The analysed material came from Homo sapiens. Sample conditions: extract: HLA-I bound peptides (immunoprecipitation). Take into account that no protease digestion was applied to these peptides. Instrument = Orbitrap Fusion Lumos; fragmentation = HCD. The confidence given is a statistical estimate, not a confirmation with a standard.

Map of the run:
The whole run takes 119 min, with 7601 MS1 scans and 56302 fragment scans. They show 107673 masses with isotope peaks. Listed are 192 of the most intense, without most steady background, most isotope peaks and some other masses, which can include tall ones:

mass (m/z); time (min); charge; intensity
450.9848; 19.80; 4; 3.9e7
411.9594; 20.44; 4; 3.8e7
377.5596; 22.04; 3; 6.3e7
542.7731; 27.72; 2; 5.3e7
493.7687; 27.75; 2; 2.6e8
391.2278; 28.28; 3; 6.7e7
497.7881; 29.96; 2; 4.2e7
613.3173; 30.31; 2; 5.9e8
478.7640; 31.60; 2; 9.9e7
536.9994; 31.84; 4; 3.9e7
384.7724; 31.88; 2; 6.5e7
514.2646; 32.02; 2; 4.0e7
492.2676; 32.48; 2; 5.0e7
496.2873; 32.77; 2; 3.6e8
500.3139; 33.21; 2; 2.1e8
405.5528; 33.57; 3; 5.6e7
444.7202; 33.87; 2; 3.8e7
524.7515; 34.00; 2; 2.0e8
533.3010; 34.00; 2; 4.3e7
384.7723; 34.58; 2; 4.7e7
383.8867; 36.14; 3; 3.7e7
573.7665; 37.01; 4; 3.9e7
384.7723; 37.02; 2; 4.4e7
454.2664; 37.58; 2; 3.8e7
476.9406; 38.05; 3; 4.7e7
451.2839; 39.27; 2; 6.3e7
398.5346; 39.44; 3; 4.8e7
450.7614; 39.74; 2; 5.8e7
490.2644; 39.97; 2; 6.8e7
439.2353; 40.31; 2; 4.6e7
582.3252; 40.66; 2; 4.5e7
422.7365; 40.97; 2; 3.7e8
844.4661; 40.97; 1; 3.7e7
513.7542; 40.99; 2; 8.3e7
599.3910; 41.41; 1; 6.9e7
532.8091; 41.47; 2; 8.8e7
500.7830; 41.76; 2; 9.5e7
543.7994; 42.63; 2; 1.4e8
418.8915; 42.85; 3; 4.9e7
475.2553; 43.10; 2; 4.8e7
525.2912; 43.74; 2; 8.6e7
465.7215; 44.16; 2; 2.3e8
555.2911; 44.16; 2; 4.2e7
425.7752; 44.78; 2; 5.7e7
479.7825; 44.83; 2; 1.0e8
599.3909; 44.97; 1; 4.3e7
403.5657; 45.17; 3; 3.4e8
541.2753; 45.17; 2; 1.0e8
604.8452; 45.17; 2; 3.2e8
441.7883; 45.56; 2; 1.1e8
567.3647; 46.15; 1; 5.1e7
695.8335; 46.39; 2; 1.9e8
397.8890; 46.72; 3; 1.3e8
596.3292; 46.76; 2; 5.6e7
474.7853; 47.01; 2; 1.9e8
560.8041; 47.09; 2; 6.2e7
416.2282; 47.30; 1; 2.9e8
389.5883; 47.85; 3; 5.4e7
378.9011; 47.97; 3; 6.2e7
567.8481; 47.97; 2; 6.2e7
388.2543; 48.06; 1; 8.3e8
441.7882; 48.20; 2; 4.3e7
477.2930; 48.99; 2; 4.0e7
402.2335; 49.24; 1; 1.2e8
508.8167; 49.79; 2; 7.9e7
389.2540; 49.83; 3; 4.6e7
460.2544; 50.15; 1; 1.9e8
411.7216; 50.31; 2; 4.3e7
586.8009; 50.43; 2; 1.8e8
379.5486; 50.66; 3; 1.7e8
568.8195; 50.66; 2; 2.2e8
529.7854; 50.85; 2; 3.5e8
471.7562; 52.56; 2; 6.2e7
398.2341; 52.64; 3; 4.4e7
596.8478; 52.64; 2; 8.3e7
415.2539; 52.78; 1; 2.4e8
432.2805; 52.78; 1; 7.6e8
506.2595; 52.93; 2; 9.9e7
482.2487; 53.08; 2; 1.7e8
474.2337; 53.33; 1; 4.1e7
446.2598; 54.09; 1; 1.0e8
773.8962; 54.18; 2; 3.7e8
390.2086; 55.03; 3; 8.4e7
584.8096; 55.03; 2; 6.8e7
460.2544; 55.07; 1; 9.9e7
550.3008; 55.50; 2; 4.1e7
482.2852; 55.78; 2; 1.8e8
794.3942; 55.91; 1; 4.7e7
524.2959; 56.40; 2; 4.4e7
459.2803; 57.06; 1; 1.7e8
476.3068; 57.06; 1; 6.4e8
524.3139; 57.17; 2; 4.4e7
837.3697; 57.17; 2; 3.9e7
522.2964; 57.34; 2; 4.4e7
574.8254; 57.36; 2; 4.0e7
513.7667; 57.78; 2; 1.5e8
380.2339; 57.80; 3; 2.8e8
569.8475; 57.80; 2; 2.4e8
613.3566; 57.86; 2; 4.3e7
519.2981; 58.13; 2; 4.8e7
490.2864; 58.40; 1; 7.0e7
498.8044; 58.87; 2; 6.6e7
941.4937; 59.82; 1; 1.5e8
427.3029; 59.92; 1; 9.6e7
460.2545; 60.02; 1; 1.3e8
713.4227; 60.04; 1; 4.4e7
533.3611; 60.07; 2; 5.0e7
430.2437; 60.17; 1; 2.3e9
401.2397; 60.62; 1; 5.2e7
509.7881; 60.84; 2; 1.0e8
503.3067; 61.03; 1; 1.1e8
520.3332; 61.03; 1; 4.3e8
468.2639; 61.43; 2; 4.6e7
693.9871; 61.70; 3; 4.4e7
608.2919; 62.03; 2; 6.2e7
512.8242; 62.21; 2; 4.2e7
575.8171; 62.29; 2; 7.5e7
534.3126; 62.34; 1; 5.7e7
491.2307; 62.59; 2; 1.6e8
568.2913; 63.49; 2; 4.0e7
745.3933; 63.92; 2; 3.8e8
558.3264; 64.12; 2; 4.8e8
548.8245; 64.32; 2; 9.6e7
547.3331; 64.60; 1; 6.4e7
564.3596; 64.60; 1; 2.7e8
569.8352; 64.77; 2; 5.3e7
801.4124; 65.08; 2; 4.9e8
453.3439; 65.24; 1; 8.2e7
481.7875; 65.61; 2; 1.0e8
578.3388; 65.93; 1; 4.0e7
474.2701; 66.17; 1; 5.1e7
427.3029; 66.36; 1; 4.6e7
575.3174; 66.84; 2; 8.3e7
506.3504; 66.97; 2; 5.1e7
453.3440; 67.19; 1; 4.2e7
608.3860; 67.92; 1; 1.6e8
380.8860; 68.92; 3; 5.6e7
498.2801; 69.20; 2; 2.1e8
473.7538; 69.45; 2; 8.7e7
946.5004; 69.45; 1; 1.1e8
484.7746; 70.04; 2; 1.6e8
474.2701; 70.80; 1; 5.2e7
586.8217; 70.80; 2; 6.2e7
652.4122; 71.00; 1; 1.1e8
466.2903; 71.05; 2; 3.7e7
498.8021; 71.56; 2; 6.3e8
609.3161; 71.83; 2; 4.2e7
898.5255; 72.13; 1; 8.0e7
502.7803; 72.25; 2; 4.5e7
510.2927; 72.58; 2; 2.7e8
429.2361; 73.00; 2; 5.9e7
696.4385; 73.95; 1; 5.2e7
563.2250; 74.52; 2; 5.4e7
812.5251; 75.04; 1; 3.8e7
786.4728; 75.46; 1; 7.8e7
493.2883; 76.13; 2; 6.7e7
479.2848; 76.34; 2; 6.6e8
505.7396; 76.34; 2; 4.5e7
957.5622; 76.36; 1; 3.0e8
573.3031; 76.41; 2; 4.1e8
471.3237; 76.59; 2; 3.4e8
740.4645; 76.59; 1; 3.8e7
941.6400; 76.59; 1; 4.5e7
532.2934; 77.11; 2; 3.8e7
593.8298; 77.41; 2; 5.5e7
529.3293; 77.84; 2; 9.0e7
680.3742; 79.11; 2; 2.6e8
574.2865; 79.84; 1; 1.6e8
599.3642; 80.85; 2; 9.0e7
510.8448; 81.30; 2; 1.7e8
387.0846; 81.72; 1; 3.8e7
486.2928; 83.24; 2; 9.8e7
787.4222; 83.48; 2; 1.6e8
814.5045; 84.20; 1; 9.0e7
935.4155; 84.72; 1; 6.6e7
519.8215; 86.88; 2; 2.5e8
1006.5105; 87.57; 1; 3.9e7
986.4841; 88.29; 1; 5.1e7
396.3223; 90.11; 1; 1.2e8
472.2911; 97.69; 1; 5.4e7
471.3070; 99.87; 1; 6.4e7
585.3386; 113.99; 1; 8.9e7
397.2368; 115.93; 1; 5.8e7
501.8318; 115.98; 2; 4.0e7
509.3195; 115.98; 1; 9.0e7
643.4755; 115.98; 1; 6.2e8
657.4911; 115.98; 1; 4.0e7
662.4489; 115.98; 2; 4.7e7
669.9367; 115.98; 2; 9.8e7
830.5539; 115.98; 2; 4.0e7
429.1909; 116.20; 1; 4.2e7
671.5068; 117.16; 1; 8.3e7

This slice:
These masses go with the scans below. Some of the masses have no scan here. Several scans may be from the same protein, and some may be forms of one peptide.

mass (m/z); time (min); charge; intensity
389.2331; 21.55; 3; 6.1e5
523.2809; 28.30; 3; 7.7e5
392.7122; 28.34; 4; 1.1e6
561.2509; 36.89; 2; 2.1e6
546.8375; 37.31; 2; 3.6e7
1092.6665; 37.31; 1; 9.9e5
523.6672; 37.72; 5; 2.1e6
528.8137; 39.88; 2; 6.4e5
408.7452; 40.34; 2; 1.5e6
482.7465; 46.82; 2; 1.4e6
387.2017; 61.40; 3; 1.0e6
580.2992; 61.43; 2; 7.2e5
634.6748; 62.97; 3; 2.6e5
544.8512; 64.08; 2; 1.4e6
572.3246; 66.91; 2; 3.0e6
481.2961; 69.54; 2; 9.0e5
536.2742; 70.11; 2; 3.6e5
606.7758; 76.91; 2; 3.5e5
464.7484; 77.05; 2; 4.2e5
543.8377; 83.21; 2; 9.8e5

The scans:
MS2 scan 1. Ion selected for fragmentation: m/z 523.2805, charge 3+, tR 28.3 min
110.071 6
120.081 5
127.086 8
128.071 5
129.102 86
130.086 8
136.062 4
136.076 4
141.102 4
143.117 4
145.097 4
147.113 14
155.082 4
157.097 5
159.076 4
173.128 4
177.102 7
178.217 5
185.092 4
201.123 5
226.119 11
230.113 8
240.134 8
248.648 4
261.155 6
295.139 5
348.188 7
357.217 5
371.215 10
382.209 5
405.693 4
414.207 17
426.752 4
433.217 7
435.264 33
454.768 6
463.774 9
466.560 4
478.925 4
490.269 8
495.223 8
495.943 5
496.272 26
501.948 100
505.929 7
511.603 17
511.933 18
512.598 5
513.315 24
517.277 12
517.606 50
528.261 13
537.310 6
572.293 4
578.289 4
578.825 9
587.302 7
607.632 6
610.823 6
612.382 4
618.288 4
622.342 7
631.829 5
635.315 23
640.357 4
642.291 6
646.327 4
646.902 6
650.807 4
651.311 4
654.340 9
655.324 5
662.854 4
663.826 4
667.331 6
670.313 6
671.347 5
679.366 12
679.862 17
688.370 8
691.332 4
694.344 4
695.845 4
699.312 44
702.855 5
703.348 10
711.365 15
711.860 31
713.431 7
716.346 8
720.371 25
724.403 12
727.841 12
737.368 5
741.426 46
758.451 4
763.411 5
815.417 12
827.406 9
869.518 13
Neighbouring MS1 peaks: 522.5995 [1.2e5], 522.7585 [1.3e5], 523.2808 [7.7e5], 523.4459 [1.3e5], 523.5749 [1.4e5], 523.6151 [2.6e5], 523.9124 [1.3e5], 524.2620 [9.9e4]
What it could be:
1. KIRDVEKGFM(ox)SNK (99%)
Source protein: Dynamin-2 (DNM2, P50570)
Interpreted peaks:
| m/z | ion |
|---|---|
| 501.948 | precursor-CH4SO+++ |
| 129.102 | y1-H2O |
| 517.606 | precursor-NH3+++ |
| 741.426 | b6 |
| 699.312 | y6 |
| 435.264 | b7++ |
| 711.860 | y12-NH3++ |
| 720.371 | y12++ |
| 513.315 | b4 |
| 635.315 | y6-CH4SO |
| 414.207 | y7++ |
| 711.365 | b12++ |
| 147.113 | y1 |
| 528.261 | y9++ |
| 869.518 | b7 |
| 517.277 | precursor-H2O+++ |
| 724.403 | b6-NH3 |
| 371.215 | b6++ |
| 827.406 | y7 |
| 654.340 | b11++ |
| 463.774 | b8++ |
| 130.086 | y1-NH3 |
| 688.370 | y12-CH4SO++ |
| 495.223 | y4 |
| 713.431 | a6 |
| 348.188 | y3 |
| 642.291 | y5 |
| 454.768 | b8-H2O++ |
| 261.155 | y2 |
| 610.823 | b10++ |
| 537.310 | b9++ |
| 120.081 | imm. F |
| 702.855 | b12-NH3++ |
| 631.829 | y11-CH4SO++ |
| 763.411 | y7-CH4SO |
| 382.209 | y7-CH4SO++ |
| 663.826 | y11++ |
| 426.752 | b7-NH3++ |
| 578.289 | y5-CH4SO |
| 248.648 | b4-NH3++ |
| 405.693 | y7-NH3++ |
| 612.382 | b5 |

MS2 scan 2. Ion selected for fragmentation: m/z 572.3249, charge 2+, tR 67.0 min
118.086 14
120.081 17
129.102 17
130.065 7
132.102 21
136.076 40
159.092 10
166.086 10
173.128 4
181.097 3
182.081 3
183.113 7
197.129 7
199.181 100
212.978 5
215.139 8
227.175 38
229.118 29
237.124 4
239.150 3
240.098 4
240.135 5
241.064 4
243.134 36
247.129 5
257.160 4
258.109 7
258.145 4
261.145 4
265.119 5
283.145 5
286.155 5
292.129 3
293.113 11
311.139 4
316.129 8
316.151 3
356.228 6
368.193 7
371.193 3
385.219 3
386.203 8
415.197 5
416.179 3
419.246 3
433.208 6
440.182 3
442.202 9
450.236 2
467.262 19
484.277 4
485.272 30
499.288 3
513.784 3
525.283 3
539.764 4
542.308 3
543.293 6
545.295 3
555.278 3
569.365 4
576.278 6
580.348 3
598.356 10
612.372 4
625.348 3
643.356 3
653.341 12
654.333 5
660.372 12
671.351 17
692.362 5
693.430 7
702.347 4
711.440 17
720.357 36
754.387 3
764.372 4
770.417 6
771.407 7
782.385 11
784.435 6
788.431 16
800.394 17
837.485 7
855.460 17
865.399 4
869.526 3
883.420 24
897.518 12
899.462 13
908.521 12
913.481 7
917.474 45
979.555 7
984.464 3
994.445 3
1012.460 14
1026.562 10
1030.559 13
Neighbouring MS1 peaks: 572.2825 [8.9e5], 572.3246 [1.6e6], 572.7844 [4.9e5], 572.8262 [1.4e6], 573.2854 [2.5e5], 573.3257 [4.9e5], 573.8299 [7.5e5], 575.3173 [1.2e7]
What it could be:
1. LLEQKVWEV (99%)
Source protein: Histidine ammonia-lyase (HAL, P42357)
Interpreted peaks:
| m/z | ion |
|---|---|
| 199.181 | a2 |
| 917.474 | y7 |
| 227.175 | b2 |
| 485.272 | internal-EQKV |
| 229.118 | y2-H2O |
| 711.440 | b6 |
| 788.431 | y6 |
| 118.086 | y1 |
| 899.462 | y7-H2O |
| 1030.559 | y8 |
| 897.518 | b7 |
| 660.372 | y5 |
| 1026.562 | b8 |
| 159.092 | imm. W |
| 386.203 | y6-NH3++ |
| 693.430 | b6-H2O |
| 771.407 | y6-NH3 |
| 770.417 | y6-H2O |
| 433.208 | y3 |
| 356.228 | internal-QKV |
| 543.293 | internal-KVWE |
| 415.197 | y3-H2O |
| 247.129 | y2 |
| 612.372 | b5 |
| 484.277 | b4 |
| 513.784 | b8++ |
| 371.193 | internal-LEQ |
| 542.308 | internal-QKVW |
| 869.526 | a7 |
| 499.288 | internal-LEQK |
| 450.236 | y7-H2O++ |

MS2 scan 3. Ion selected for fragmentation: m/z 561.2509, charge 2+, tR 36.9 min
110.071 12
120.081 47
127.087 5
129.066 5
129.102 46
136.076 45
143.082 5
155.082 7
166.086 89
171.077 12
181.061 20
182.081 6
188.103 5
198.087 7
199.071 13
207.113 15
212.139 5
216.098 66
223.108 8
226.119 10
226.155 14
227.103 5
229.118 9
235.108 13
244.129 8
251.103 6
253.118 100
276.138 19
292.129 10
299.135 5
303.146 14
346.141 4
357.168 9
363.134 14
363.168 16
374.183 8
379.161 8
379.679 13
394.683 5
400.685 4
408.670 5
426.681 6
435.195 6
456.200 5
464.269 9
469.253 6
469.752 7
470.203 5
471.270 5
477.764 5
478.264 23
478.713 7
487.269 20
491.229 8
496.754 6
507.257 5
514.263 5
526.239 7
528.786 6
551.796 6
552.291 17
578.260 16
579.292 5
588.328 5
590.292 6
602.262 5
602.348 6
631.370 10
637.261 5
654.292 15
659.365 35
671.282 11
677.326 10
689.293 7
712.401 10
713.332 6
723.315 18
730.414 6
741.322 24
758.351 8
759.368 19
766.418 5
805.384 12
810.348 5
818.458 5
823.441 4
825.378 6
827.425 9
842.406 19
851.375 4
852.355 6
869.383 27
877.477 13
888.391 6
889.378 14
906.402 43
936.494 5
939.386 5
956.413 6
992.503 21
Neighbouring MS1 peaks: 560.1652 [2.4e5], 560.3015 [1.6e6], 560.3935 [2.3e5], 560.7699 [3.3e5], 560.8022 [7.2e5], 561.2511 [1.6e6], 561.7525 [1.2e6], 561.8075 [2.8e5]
What it could be:
1. SQM(ox)KSYQSF (99%)
Source protein: General transcription factor 3C polypeptide 1 (GTF3C1, Q12789)
Interpreted peaks:
| m/z | ion |
|---|---|
| 253.118 | y2 |
| 166.086 | y1 |
| 216.098 | b2 |
| 120.081 | imm. F |
| 136.076 | imm. Y |
| 906.402 | y7 |
| 869.383 | b7 |
| 741.322 | b6 |
| 842.406 | y7-CH4SO |
| 759.368 | y6 |
| 276.138 | internal-M(ox)K |
| 723.315 | b6-H2O |
| 363.168 | y3-H2O |
| 578.260 | b5 |
| 363.134 | b3 |
| 889.378 | y7-NH3 |
| 235.108 | y2-H2O |
| 199.071 | b2-NH3 |
| 805.384 | b7-CH4SO |
| 677.326 | b6-CH4SO |
| 292.129 | internal-YQ |
| 379.161 | internal-SYQ |
| 223.108 | internal-SY-CO |
| 491.229 | b4 |
| 478.713 | b8++ |
| 198.087 | b2-H2O |
| 888.391 | y7-H2O |
| 435.195 | b7++ |
| 713.332 | a6 |
| 852.355 | b7-NH3 |
| 956.413 | b8 |
| 426.681 | b7-NH3++ |
| 251.103 | internal-SY |
| 188.103 | a2 |
| 514.263 | b5-CH4SO |
| 939.386 | b8-NH3 |
| 507.257 | internal-KSYQ |
| 299.135 | b3-CH4SO |
| 851.375 | b7-H2O |

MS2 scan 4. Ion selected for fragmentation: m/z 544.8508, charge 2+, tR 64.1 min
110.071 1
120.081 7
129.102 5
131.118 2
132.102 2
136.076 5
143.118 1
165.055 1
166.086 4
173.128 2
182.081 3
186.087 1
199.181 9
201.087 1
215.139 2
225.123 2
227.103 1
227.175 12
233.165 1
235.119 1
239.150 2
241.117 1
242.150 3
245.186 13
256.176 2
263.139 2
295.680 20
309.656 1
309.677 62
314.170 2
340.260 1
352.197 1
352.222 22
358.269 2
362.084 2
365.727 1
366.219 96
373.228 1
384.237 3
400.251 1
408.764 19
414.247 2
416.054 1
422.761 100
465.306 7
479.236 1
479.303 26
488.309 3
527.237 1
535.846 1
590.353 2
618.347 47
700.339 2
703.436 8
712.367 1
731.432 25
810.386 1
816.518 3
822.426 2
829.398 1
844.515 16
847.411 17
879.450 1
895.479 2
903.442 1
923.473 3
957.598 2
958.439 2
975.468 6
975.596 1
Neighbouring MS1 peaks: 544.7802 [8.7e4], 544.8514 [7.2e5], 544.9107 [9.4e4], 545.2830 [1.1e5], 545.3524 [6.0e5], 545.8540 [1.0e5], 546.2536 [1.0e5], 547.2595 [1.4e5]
What it could be:
1. VRQPHILLL (99%)
Source protein: ATP-dependent translocase ABCB1 (ABCB1, P08183)
Interpreted peaks:
| m/z | ion |
|---|---|
| 422.761 | b7++ |
| 366.219 | b6++ |
| 309.677 | b5++ |
| 618.347 | b5 |
| 479.303 | b8++ |
| 731.432 | b6 |
| 844.515 | b7 |
| 245.186 | y2 |
| 227.175 | y2-H2O |
| 703.436 | a6 |
| 816.518 | a7 |
| 384.237 | b3 |
| 132.102 | y1 |
| 256.176 | b2 |
| 590.353 | a5 |
| 957.598 | b8 |
| 239.150 | b2-NH3 |
| 358.269 | y3 |
| 414.247 | b7-NH3++ |
| 110.071 | imm. H |
| 340.260 | y3-H2O |
| 235.119 | internal-PH |
| 535.846 | precursor-H2O++ |
Probable second peptide in the scan: IQFRYGGTF, 2+, precursor 544.78. Ions: y1 166.086, b2 242.150, y6 700.339, b7 822.426, y7 847.411, b8 923.473, y8 975.468

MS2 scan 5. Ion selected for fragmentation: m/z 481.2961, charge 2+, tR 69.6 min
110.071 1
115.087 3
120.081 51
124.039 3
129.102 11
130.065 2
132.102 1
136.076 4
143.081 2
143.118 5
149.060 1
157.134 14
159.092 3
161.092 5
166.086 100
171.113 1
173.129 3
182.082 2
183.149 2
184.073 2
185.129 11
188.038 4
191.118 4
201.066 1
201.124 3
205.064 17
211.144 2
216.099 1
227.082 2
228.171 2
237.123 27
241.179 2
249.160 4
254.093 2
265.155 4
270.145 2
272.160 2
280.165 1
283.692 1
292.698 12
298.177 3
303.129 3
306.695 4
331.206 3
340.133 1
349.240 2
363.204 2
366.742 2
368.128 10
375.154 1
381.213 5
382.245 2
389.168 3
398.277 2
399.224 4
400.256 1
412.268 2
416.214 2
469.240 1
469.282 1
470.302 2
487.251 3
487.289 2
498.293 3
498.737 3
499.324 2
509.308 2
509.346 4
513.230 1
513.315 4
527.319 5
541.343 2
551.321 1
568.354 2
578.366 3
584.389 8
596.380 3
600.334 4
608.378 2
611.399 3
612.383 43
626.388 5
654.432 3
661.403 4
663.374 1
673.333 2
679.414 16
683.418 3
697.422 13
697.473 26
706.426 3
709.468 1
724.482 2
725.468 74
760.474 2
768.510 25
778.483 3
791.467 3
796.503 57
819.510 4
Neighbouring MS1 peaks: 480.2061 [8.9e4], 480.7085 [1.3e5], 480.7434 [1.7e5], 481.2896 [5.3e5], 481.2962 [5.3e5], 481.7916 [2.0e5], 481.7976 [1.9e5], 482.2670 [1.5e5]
What it could be:
1. AAIRTVIAF (99%)
Source protein: ATP-dependent translocase ABCB1 (ABCB1, P08183)
Interpreted peaks:
| m/z | ion |
|---|---|
| 166.086 | y1 |
| 725.468 | b7 |
| 796.503 | b8 |
| 120.081 | imm. F |
| 612.383 | b6 |
| 237.123 | y2 |
| 697.473 | a7 |
| 768.510 | a8 |
| 157.134 | internal-AI-CO |
| 185.129 | internal-AI |
| 584.389 | a6 |
| 819.510 | y7 |
| 306.695 | b6++ |
| 513.315 | b5 |
| 173.129 | internal-TV-CO |
| 115.087 | a2 |
| 706.426 | y6 |
| 201.124 | internal-TV |
| 412.268 | b4 |
| 143.081 | b2 |
| 228.171 | a3 |
Probable second peptide in the scan: GLKPLSTVF, 2+, precursor 481.29. Ions: b2 171.113, y2 265.155, b5 509.346, b6 596.380, y6 663.374, b7 697.422, y7 791.467

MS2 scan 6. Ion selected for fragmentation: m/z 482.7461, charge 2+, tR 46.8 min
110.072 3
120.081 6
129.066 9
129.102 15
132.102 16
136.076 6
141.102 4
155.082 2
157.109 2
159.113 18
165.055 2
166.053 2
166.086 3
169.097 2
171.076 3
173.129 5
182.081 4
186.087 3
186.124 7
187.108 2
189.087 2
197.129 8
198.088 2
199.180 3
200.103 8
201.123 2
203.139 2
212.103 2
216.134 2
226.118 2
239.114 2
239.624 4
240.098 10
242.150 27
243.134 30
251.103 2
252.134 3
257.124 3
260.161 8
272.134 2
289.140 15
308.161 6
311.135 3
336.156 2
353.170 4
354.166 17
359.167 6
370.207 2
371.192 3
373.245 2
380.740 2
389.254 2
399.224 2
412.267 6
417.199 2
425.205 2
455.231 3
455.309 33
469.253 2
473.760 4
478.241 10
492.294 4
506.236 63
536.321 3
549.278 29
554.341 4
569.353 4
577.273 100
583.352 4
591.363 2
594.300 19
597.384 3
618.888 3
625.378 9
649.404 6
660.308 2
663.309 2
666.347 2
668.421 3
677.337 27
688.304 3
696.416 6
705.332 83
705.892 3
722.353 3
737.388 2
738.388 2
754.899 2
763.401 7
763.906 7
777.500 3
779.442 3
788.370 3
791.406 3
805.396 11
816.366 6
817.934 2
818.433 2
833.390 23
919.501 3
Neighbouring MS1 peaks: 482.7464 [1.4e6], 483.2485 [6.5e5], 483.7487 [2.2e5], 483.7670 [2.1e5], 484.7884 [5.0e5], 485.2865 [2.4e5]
What it could be:
1. RDSFAQQL (99%)
Source protein: Protein FAM83H (FAM83H, Q6ZRV2)
Interpreted peaks:
| m/z | ion |
|---|---|
| 577.273 | b5 |
| 705.332 | b6 |
| 506.236 | b4 |
| 243.134 | y2-NH3 |
| 549.278 | a5 |
| 242.150 | y2-H2O |
| 677.337 | a6 |
| 833.390 | b7 |
| 132.102 | y1 |
| 289.140 | b5++ |
| 805.396 | a7 |
| 478.241 | a4 |
| 200.103 | internal-AQ |
| 260.161 | y2 |
| 359.167 | b3 |
| 120.081 | imm. F |
| 816.366 | b7-NH3 |
| 353.170 | b6++ |
| 257.124 | internal-QQ |
| 371.192 | y3-NH3 |
| 688.304 | b6-NH3 |
| 417.199 | b7++ |
| 370.207 | y3-H2O |
| 272.134 | b2 |

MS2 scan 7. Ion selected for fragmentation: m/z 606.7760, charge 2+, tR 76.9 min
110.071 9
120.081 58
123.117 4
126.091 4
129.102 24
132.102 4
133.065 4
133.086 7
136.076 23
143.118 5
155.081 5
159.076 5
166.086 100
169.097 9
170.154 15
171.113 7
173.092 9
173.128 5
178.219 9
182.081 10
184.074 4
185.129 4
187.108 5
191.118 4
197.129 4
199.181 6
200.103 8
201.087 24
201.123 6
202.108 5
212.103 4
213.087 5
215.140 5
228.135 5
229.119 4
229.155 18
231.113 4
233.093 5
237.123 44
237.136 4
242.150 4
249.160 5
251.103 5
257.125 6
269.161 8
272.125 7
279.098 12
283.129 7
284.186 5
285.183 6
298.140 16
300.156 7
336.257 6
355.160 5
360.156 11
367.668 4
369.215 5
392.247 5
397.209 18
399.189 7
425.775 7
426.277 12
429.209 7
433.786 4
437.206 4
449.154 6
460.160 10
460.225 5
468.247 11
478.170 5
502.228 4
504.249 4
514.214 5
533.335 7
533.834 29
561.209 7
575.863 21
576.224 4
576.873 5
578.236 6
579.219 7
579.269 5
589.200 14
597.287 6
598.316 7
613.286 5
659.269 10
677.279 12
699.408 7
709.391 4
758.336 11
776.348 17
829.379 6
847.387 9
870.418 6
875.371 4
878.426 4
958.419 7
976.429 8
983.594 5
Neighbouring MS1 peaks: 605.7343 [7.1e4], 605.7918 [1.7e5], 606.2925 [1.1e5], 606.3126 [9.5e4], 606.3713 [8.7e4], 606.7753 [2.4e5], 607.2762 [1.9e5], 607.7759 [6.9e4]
What it could be:
1. QLELSEM(ox)EAF (35%)
2. LSITEGMDEAF (25%)
Source protein: BBSome complex member BBS1 (BBS1, Q8NFJ9), if the peptide is right
Interpreted peaks (top candidate):
| m/z | ion |
|---|---|
| 166.086 | y1 |
| 120.081 | imm. F |
| 237.123 | y2 |
| 847.387 | b7 |
| 976.429 | b8 |
| 958.419 | b8-H2O |
| 829.379 | b7-H2O |
| 242.150 | b2 |

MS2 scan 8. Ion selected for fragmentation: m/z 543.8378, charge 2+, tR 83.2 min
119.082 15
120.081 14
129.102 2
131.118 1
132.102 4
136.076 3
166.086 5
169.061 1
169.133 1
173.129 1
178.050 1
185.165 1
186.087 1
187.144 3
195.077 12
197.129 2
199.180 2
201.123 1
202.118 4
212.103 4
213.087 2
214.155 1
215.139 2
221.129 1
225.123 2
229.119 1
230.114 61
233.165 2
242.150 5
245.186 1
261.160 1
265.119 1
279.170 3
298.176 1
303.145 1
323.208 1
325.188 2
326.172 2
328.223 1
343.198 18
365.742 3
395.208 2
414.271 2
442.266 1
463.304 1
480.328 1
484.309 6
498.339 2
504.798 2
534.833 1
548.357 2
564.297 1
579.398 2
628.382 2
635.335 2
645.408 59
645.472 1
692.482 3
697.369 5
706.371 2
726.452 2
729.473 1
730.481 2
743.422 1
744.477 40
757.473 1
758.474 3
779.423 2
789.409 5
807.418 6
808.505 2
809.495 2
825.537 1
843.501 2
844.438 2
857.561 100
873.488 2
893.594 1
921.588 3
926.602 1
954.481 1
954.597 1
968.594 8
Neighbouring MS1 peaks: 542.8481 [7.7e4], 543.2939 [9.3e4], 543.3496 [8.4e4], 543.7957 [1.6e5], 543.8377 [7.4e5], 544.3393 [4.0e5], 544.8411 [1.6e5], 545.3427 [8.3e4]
What it could be:
1. TQIVPRLLF (99%)
Source protein: Olfactomedin-like protein 2B (OLFML2B, Q68BL8)
Interpreted peaks:
| m/z | ion |
|---|---|
| 857.561 | y7 |
| 230.114 | b2 |
| 645.408 | y5 |
| 744.477 | y6 |
| 343.198 | b3 |
| 120.081 | imm. F |
| 968.594 | y8-NH3 |
| 242.150 | internal-QI |
| 166.086 | y1 |
| 212.103 | b2-H2O |
| 202.118 | a2 |
| 279.170 | y2 |
| 921.588 | b8 |
| 628.382 | y5-NH3 |
| 808.505 | b7 |
| 548.357 | y4 |
| 414.271 | a4 |
| 197.129 | internal-VP |
| 325.188 | b3-H2O |
| 213.087 | b2-NH3 |
| 326.172 | b3-NH3 |
| 534.833 | precursor-H2O++ |
| 323.208 | y5++ |
| 442.266 | b4 |
| 169.133 | internal-VP-CO |
| 893.594 | a8 |
| 480.328 | internal-PRLL |
| 261.160 | y2-H2O |
| 214.155 | internal-QI-CO |

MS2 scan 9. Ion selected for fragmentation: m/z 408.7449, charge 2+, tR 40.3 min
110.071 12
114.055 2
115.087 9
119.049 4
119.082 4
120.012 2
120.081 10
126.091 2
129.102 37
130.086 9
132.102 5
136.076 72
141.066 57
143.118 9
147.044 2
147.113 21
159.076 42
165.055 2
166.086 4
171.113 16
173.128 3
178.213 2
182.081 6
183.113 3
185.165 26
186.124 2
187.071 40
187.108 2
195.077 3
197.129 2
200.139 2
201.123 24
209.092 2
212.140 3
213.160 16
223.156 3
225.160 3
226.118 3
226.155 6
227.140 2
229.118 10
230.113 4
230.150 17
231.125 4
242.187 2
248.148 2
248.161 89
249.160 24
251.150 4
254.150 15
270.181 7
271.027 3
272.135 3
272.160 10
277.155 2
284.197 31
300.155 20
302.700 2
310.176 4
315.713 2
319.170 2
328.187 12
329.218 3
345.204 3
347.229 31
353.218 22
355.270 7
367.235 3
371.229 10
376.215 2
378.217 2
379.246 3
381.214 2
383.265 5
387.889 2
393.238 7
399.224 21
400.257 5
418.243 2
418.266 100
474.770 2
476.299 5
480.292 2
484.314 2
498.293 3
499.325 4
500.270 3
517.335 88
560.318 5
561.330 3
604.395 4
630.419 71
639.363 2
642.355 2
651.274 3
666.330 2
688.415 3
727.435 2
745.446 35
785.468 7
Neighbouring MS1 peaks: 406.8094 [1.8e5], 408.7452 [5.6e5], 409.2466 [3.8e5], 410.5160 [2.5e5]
What it could be:
1. ADLVAVTK (99%)
Source protein: Methylmalonic aciduria type A protein, mitochondrial (MMAA, Q8IVH4)
Interpreted peaks:
| m/z | ion |
|---|---|
| 418.266 | y4 |
| 248.161 | y2 |
| 517.335 | y5 |
| 630.419 | y6 |
| 159.076 | a2 |
| 187.071 | b2 |
| 129.102 | y1-H2O |
| 745.446 | y7 |
| 284.197 | internal-LVA |
| 347.229 | y3 |
| 185.165 | internal-LV-CO |
| 201.123 | y4-NH3++ |
| 399.224 | b4 |
| 147.113 | y1 |
| 300.155 | b3 |
| 230.150 | y2-H2O |
| 213.160 | internal-LV |
| 171.113 | internal-VA |
| 328.187 | internal-DLV |
| 272.160 | a3 |
| 371.229 | a4 |
| 229.118 | internal-DL |
| 143.118 | internal-VA-CO |
| 130.086 | y1-NH3 |
| 270.181 | internal-VAV |
| 383.265 | internal-LVAV |
| 400.257 | y4-H2O |
| 499.325 | y5-H2O |
| 329.218 | y3-H2O |
| 727.435 | y7-H2O |
| 381.214 | b4-H2O |
| 315.713 | y6++ |

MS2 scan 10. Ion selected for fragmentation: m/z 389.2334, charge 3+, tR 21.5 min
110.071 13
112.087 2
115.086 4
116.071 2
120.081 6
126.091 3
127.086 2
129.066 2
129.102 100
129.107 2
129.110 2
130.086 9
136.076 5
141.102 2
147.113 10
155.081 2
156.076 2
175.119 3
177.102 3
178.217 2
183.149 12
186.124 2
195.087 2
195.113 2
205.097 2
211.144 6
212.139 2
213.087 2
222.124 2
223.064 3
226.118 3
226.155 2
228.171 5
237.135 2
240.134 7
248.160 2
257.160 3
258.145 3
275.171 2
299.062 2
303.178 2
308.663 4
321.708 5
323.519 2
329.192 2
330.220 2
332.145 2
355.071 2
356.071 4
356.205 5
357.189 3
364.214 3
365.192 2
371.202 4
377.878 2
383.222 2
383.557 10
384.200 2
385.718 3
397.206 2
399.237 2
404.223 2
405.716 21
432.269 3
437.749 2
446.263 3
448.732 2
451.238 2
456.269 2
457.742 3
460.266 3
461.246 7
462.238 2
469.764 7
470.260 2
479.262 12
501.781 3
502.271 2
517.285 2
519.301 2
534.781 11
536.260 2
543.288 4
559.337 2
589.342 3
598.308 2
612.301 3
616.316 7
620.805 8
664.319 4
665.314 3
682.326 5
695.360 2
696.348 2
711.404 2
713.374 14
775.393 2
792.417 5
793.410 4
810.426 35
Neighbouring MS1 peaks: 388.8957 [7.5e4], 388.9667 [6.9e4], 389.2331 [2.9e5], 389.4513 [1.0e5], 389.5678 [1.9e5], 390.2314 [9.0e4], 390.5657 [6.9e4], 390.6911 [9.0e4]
What it could be:
1. KVKPPHGFQK (99%)
Source protein: Lethal(3)malignant brain tumor-like protein 3 (L3MBTL3, Q96JM7)
Interpreted peaks:
| m/z | ion |
|---|---|
| 129.102 | y1-H2O |
| 810.426 | y7 |
| 405.716 | y7++ |
| 713.374 | y6 |
| 110.071 | imm. H |
| 479.262 | y4 |
| 147.113 | y1 |
| 383.557 | precursor-NH3+++ |
| 130.086 | y1-NH3 |
| 616.316 | y5 |
| 240.134 | y4++ |
| 469.764 | y8++ |
| 461.246 | y8-NH3++ |
| 211.144 | b2-NH3 |
| 120.081 | imm. F |
| 228.171 | b2 |
| 308.663 | y5++ |
| 664.319 | internal-PPHGFQ |
| 357.189 | y6++ |
| 258.145 | y2-NH3 |
| 446.263 | b8++ |
| 257.160 | y2-H2O |
| 460.266 | internal-KPPH |
| 364.214 | b7-NH3++ |
| 501.781 | b9-NH3++ |
| 177.102 | internal-GF-CO |
| 536.260 | internal-PPHGF |
| 397.206 | y7-NH3++ |
| 195.113 | internal-PP |
| 226.155 | internal-KP |
| 437.749 | b8-NH3++ |
| 696.348 | y6-NH3 |
| 195.087 | internal-HG |
| 275.171 | y2 |
| 205.097 | internal-GF |
| 519.301 | y9++ |
| 462.238 | y4-NH3 |

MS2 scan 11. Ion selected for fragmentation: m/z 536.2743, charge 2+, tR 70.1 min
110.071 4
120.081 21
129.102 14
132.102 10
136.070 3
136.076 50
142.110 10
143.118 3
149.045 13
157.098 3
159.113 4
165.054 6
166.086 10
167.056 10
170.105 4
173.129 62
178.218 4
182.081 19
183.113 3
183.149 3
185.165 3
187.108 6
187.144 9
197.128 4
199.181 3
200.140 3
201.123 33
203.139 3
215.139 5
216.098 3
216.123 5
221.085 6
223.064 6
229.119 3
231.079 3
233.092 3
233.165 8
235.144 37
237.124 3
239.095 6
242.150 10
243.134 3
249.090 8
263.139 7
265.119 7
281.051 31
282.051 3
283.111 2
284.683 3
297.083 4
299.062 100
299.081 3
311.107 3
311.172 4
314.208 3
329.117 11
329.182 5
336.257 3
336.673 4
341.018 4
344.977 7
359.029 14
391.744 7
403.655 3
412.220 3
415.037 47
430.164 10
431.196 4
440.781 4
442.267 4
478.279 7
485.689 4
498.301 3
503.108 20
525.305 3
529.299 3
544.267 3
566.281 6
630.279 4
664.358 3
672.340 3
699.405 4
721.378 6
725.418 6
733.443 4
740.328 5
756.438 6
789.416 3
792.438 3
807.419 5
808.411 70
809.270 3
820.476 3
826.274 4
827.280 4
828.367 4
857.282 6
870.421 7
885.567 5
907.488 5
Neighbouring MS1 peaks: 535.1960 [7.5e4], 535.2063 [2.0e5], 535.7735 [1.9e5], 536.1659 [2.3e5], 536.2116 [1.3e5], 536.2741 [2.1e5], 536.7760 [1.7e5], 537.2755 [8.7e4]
What it could be:
1. TVIQSLTM(ox)Y (99%)
Source protein: Symplekin (SYMPK, Q92797)
Interpreted peaks:
| m/z | ion |
|---|---|
| 173.129 | a2 |
| 136.076 | imm. Y |
| 201.123 | b2 |
| 182.081 | y1 |
| 329.117 | y2 |
| 430.164 | y3 |
| 265.119 | y2-CH4SO |
| 725.418 | b7-H2O |
| 566.281 | y5-CH4SO |
| 740.328 | y6-H2O |
| 329.182 | internal-IQS |
| 807.419 | y7-CH4SO |
| 630.279 | y5 |
| 311.172 | internal-IQS-H2O |
| 442.267 | b4 |
| 529.299 | b5 |
| 311.107 | y2-H2O |
| 314.208 | b3 |
| 183.113 | b2-H2O |

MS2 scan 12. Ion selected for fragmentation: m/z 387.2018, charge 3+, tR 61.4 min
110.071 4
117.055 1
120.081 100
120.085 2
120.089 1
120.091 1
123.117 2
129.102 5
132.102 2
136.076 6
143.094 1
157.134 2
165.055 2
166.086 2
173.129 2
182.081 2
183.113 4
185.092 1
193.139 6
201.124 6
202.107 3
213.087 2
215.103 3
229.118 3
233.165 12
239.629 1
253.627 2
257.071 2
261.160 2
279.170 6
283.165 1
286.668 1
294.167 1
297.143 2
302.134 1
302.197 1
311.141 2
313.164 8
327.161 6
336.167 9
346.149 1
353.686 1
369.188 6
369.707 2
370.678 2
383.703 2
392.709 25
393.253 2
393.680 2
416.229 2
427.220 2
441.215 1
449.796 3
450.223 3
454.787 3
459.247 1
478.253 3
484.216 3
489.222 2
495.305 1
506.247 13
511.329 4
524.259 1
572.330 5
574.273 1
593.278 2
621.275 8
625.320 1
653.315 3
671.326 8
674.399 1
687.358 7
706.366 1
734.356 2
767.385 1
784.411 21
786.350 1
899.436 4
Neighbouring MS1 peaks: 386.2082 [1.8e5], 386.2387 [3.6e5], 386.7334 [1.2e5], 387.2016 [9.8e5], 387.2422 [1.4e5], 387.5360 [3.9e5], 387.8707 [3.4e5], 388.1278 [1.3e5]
What it could be:
1. FLDPDRHFL (99%)
Source protein: Protein FAM83H (FAM83H, Q6ZRV2)
Interpreted peaks:
| m/z | ion |
|---|---|
| 120.081 | imm. F |
| 392.709 | y6++ |
| 784.411 | y6 |
| 506.247 | internal-PDRH |
| 233.165 | a2 |
| 687.358 | y5 |
| 369.188 | internal-PDR |
| 279.170 | y2 |
| 201.124 | internal-LD-CO |
| 572.330 | y4 |
| 110.071 | imm. H |
| 899.436 | y7 |
| 450.223 | y7++ |
| 653.315 | internal-PDRHF |
| 484.216 | internal-DPDR |
| 229.118 | internal-LD |
| 132.102 | y1 |
| 261.160 | b2 |
| 416.229 | y3 |
| 383.703 | y6-H2O++ |
| 213.087 | internal-DP |
| 185.092 | internal-DP-CO |
| 286.668 | y4++ |
| 441.215 | b7++ |
| 767.385 | y6-NH3 |
| 294.167 | internal-RH |

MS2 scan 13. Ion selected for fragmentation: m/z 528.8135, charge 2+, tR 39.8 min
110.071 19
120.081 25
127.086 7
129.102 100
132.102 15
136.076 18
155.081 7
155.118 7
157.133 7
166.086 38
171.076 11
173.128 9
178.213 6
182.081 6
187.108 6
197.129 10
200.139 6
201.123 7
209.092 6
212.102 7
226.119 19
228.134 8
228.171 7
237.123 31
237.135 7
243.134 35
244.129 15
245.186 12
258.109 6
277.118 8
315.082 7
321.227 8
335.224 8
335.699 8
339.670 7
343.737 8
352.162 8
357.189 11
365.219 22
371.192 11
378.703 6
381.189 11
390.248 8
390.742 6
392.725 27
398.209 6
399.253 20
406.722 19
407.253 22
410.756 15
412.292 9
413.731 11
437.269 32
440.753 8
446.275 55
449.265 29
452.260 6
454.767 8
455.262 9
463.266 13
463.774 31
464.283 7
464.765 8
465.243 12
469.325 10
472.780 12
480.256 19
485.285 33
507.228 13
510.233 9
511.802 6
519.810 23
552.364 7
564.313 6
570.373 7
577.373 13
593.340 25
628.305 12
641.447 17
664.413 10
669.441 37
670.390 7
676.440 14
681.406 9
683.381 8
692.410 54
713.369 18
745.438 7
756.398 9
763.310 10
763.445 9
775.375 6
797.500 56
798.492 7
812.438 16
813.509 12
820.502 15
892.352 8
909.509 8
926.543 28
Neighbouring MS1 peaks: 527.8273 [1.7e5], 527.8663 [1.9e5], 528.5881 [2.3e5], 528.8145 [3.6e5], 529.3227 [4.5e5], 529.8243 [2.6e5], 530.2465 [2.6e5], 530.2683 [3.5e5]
What it could be:
1. KDHVLVKAF (99%)
Source protein: General transcription factor 3C polypeptide 1 (GTF3C1, Q12789)
Interpreted peaks:
| m/z | ion |
|---|---|
| 446.275 | b8++ |
| 692.410 | b6 |
| 166.086 | y1 |
| 437.269 | b8-H2O++ |
| 237.123 | y2 |
| 120.081 | imm. F |
| 593.340 | b5 |
| 519.810 | precursor-H2O++ |
| 407.253 | y7++ |
| 365.219 | y3 |
| 110.071 | imm. H |
| 226.119 | b2-H2O |
| 480.256 | b4 |
| 410.756 | b7++ |
| 820.502 | b7 |
| 244.129 | b2 |
| 676.440 | y6 |
| 577.373 | y5 |
| 465.243 | internal-DHVL |
| 381.189 | b3 |
| 664.413 | a6 |
| 412.292 | internal-LVKA |
| 464.765 | y8++ |
| 352.162 | internal-DHV |
| 464.283 | y4 |
| 452.260 | a4 |

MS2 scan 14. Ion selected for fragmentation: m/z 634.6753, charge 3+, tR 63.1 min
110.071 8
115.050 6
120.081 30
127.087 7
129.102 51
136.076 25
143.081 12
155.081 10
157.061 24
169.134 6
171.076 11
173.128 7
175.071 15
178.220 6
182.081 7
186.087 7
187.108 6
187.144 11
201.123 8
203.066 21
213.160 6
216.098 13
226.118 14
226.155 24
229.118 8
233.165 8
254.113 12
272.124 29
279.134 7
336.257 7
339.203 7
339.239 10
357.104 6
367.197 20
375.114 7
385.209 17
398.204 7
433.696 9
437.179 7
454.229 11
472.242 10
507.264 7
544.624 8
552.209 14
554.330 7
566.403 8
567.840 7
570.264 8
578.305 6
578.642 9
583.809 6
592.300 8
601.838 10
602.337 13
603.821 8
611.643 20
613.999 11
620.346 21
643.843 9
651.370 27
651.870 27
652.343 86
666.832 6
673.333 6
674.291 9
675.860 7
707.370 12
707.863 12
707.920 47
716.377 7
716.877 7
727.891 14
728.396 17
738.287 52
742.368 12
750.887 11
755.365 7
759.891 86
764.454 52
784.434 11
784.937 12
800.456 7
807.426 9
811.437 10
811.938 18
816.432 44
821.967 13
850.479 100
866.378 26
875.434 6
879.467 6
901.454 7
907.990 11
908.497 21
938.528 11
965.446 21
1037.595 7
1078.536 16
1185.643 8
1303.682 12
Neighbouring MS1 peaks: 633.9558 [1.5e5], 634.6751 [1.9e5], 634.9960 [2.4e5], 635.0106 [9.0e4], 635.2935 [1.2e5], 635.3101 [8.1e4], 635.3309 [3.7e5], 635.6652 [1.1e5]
What it could be:
1. SDGDLIVPARRIQAEYV (99%)
Source protein: Methylmalonic aciduria type A protein, mitochondrial (MMAA, Q8IVH4)
Interpreted peaks:
| m/z | ion |
|---|---|
| 850.479 | y15++ |
| 764.454 | y13++ |
| 651.370 | y11++ |
| 651.870 | y11++ iso1 |
| 136.076 | imm. Y |
| 908.497 | y16++ iso1 |
| 203.066 | b2 |
| 811.938 | b15++ iso1 |
| 175.071 | a2 |
| 602.337 | y10++ iso1 |
| 821.967 | y14++ |
| 907.990 | y16++ |
| 601.838 | y10++ |
| 811.437 | b15++ |
| 1185.643 | y10-NH3 |
| 375.114 | b4 |
| 357.104 | b4-H2O |

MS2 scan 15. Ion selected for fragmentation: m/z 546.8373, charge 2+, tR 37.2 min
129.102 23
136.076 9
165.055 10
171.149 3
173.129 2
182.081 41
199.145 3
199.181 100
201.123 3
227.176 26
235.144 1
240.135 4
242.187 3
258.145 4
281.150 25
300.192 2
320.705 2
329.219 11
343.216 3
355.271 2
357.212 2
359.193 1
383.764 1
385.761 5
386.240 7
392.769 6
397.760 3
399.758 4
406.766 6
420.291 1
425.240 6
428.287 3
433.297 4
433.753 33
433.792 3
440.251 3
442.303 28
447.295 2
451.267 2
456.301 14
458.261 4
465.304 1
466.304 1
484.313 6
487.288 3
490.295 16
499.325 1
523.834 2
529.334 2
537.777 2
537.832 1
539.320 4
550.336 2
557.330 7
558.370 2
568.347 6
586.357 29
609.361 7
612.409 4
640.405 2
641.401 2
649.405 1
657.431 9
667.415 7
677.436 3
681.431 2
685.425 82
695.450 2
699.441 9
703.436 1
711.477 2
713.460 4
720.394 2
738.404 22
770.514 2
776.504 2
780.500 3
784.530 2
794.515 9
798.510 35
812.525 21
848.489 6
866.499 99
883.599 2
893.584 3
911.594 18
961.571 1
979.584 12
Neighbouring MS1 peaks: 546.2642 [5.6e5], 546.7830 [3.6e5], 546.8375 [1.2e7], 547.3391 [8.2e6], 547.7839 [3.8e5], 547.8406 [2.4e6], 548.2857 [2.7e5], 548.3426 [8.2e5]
What it could be:
1. IIKEKTVVY (99%)
Source protein: Histidine ammonia-lyase (HAL, P42357)
Interpreted peaks:
| m/z | ion |
|---|---|
| 199.181 | a2 |
| 866.499 | y7 |
| 182.081 | y1 |
| 433.753 | y7++ |
| 227.176 | b2 |
| 281.150 | y2 |
| 738.404 | y6 |
| 812.525 | b7 |
| 911.594 | b8 |
| 490.295 | y8++ |
| 456.301 | b8++ |
| 979.584 | y8 |
| 329.219 | internal-KTV |
| 794.515 | b7-H2O |
| 136.076 | imm. Y |
| 609.361 | y5 |
| 386.240 | internal-KEK |
| 425.240 | y7-NH3++ |
| 848.489 | y7-H2O |
| 484.313 | b4 |
| 406.766 | b7++ |
| 612.409 | b5 |
| 458.261 | internal-EKTV |
| 713.460 | b6 |
| 258.145 | internal-KE |
| 240.135 | internal-KE-H2O |
| 242.187 | internal-IK |
| 893.584 | b8-H2O |
| 428.287 | internal-KTVV |
| 487.288 | internal-KEKT |
| 201.123 | internal-TV |
| 171.149 | internal-VV-CO |
| 397.760 | b7-H2O++ |
| 199.145 | internal-VV |
| 447.295 | b8-H2O++ |
| 784.530 | a7 |
| 720.394 | y6-H2O |
| 300.192 | internal-TVV |
| 173.129 | internal-TV-CO |
| 883.599 | a8 |
| 695.450 | b6-H2O |
| 355.271 | b3 |
| 499.325 | internal-IKEK |
| 961.571 | y8-H2O |
| 537.832 | precursor-H2O++ |
| 359.193 | internal-EKT |
| 466.304 | b4-H2O |

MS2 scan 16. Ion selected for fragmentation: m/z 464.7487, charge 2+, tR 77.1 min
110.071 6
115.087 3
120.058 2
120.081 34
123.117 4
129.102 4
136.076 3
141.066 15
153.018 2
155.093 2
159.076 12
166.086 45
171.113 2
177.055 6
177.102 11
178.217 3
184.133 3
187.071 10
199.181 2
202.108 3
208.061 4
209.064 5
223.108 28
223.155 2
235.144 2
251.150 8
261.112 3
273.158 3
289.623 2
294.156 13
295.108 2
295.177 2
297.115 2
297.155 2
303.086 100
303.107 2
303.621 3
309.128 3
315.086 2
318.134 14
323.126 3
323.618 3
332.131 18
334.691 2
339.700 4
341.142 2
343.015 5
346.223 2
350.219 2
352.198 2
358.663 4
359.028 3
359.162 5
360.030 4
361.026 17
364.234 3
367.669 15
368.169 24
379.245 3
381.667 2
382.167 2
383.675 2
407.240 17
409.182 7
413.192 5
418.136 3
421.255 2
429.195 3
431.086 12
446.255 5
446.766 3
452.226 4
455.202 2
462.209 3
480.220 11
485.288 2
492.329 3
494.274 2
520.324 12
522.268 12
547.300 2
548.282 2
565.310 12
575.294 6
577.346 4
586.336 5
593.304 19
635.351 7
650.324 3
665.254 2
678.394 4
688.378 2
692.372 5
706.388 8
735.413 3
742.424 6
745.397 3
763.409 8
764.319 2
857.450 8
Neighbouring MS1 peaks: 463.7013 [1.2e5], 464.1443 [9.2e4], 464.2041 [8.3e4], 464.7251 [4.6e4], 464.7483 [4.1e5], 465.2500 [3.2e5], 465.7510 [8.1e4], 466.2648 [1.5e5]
What it could be:
1. ADGVHLLGF (99%)
Source protein: F-box/LRR-repeat protein 18 (FBXL18, Q96ME1)
Interpreted peaks:
| m/z | ion |
|---|---|
| 166.086 | y1 |
| 120.081 | imm. F |
| 223.108 | y2 |
| 593.304 | b6 |
| 407.240 | internal-GVHL |
| 294.156 | internal-GVH |
| 159.076 | a2 |
| 565.310 | a6 |
| 480.220 | b5 |
| 187.071 | b2 |
| 706.388 | b7 |
| 763.409 | b8 |
| 857.450 | y8 |
| 409.182 | internal-DGVH |
| 742.424 | y7 |
| 110.071 | imm. H |
| 575.294 | b6-H2O |
| 586.336 | y5 |
| 678.394 | a7 |
| 452.226 | a5 |
| 462.209 | b5-H2O |
| 364.234 | internal-HLL |
| 745.397 | b8-H2O |
| 735.413 | a8 |
| 688.378 | b7-H2O |
| 421.255 | internal-HLLG |
| 350.219 | internal-VHL |
| 297.155 | b6++ |

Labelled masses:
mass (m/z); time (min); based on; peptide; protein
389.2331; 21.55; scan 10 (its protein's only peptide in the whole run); KVKPPHGFQK; L3MBTL3 (rests on one peptide)
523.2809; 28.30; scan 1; KIRDVEKGFM(ox)SNK; DNM2
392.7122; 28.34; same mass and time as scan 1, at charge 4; KIRDVEKGFM(ox)SNK; DNM2
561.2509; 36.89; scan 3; SQM(ox)KSYQSF; GTF3C1
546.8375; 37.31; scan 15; IIKEKTVVY; HAL
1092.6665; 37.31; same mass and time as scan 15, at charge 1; IIKEKTVVY; HAL
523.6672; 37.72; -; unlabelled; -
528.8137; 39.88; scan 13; KDHVLVKAF; GTF3C1
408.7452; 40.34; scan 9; ADLVAVTK; MMAA
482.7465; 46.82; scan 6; RDSFAQQL; FAM83H
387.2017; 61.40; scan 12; FLDPDRHFL; FAM83H
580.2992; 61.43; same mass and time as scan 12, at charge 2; FLDPDRHFL; FAM83H
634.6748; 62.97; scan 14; SDGDLIVPARRIQAEYV; MMAA
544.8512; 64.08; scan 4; VRQPHILLL; ABCB1
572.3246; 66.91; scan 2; LLEQKVWEV; HAL
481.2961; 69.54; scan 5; AAIRTVIAF; ABCB1
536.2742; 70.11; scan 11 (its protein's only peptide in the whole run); TVIQSLTM(ox)Y; SYMPK (rests on one peptide)
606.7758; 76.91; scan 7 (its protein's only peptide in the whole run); QLELSEM(ox)EAF (only a guess); BBS1, if the peptide is right (rests on one peptide)
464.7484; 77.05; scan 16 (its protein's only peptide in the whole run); ADGVHLLGF; FBXL18 (rests on one peptide)
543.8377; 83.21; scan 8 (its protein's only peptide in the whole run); TQIVPRLLF; OLFML2B (rests on one peptide)

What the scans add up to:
- Scans 2 and 15: 2 peptides of Histidine ammonia-lyase (HAL, P42357). These scans cover residues 156-164 and 607-615 of its 657 residues.
- Scans 3 and 13: 2 peptides of General transcription factor 3C polypeptide 1 (GTF3C1, Q12789). These scans cover residues 1442-1450 and 1460-1468 of its 2109 residues.
- Scans 4 and 5: 2 peptides of ATP-dependent translocase ABCB1 (ABCB1, P08183). These scans cover residues 259-267 and 1191-1199 of its 1280 residues.
- Scans 6 and 12: 2 peptides of Protein FAM83H (FAM83H, Q6ZRV2). These scans cover residues 343-351 and 794-801 of its 1179 residues.
- Scans 9 and 14: 2 peptides of Methylmalonic aciduria type A protein, mitochondrial (MMAA, Q8IVH4). These scans cover residues 283-307 of its 418 residues.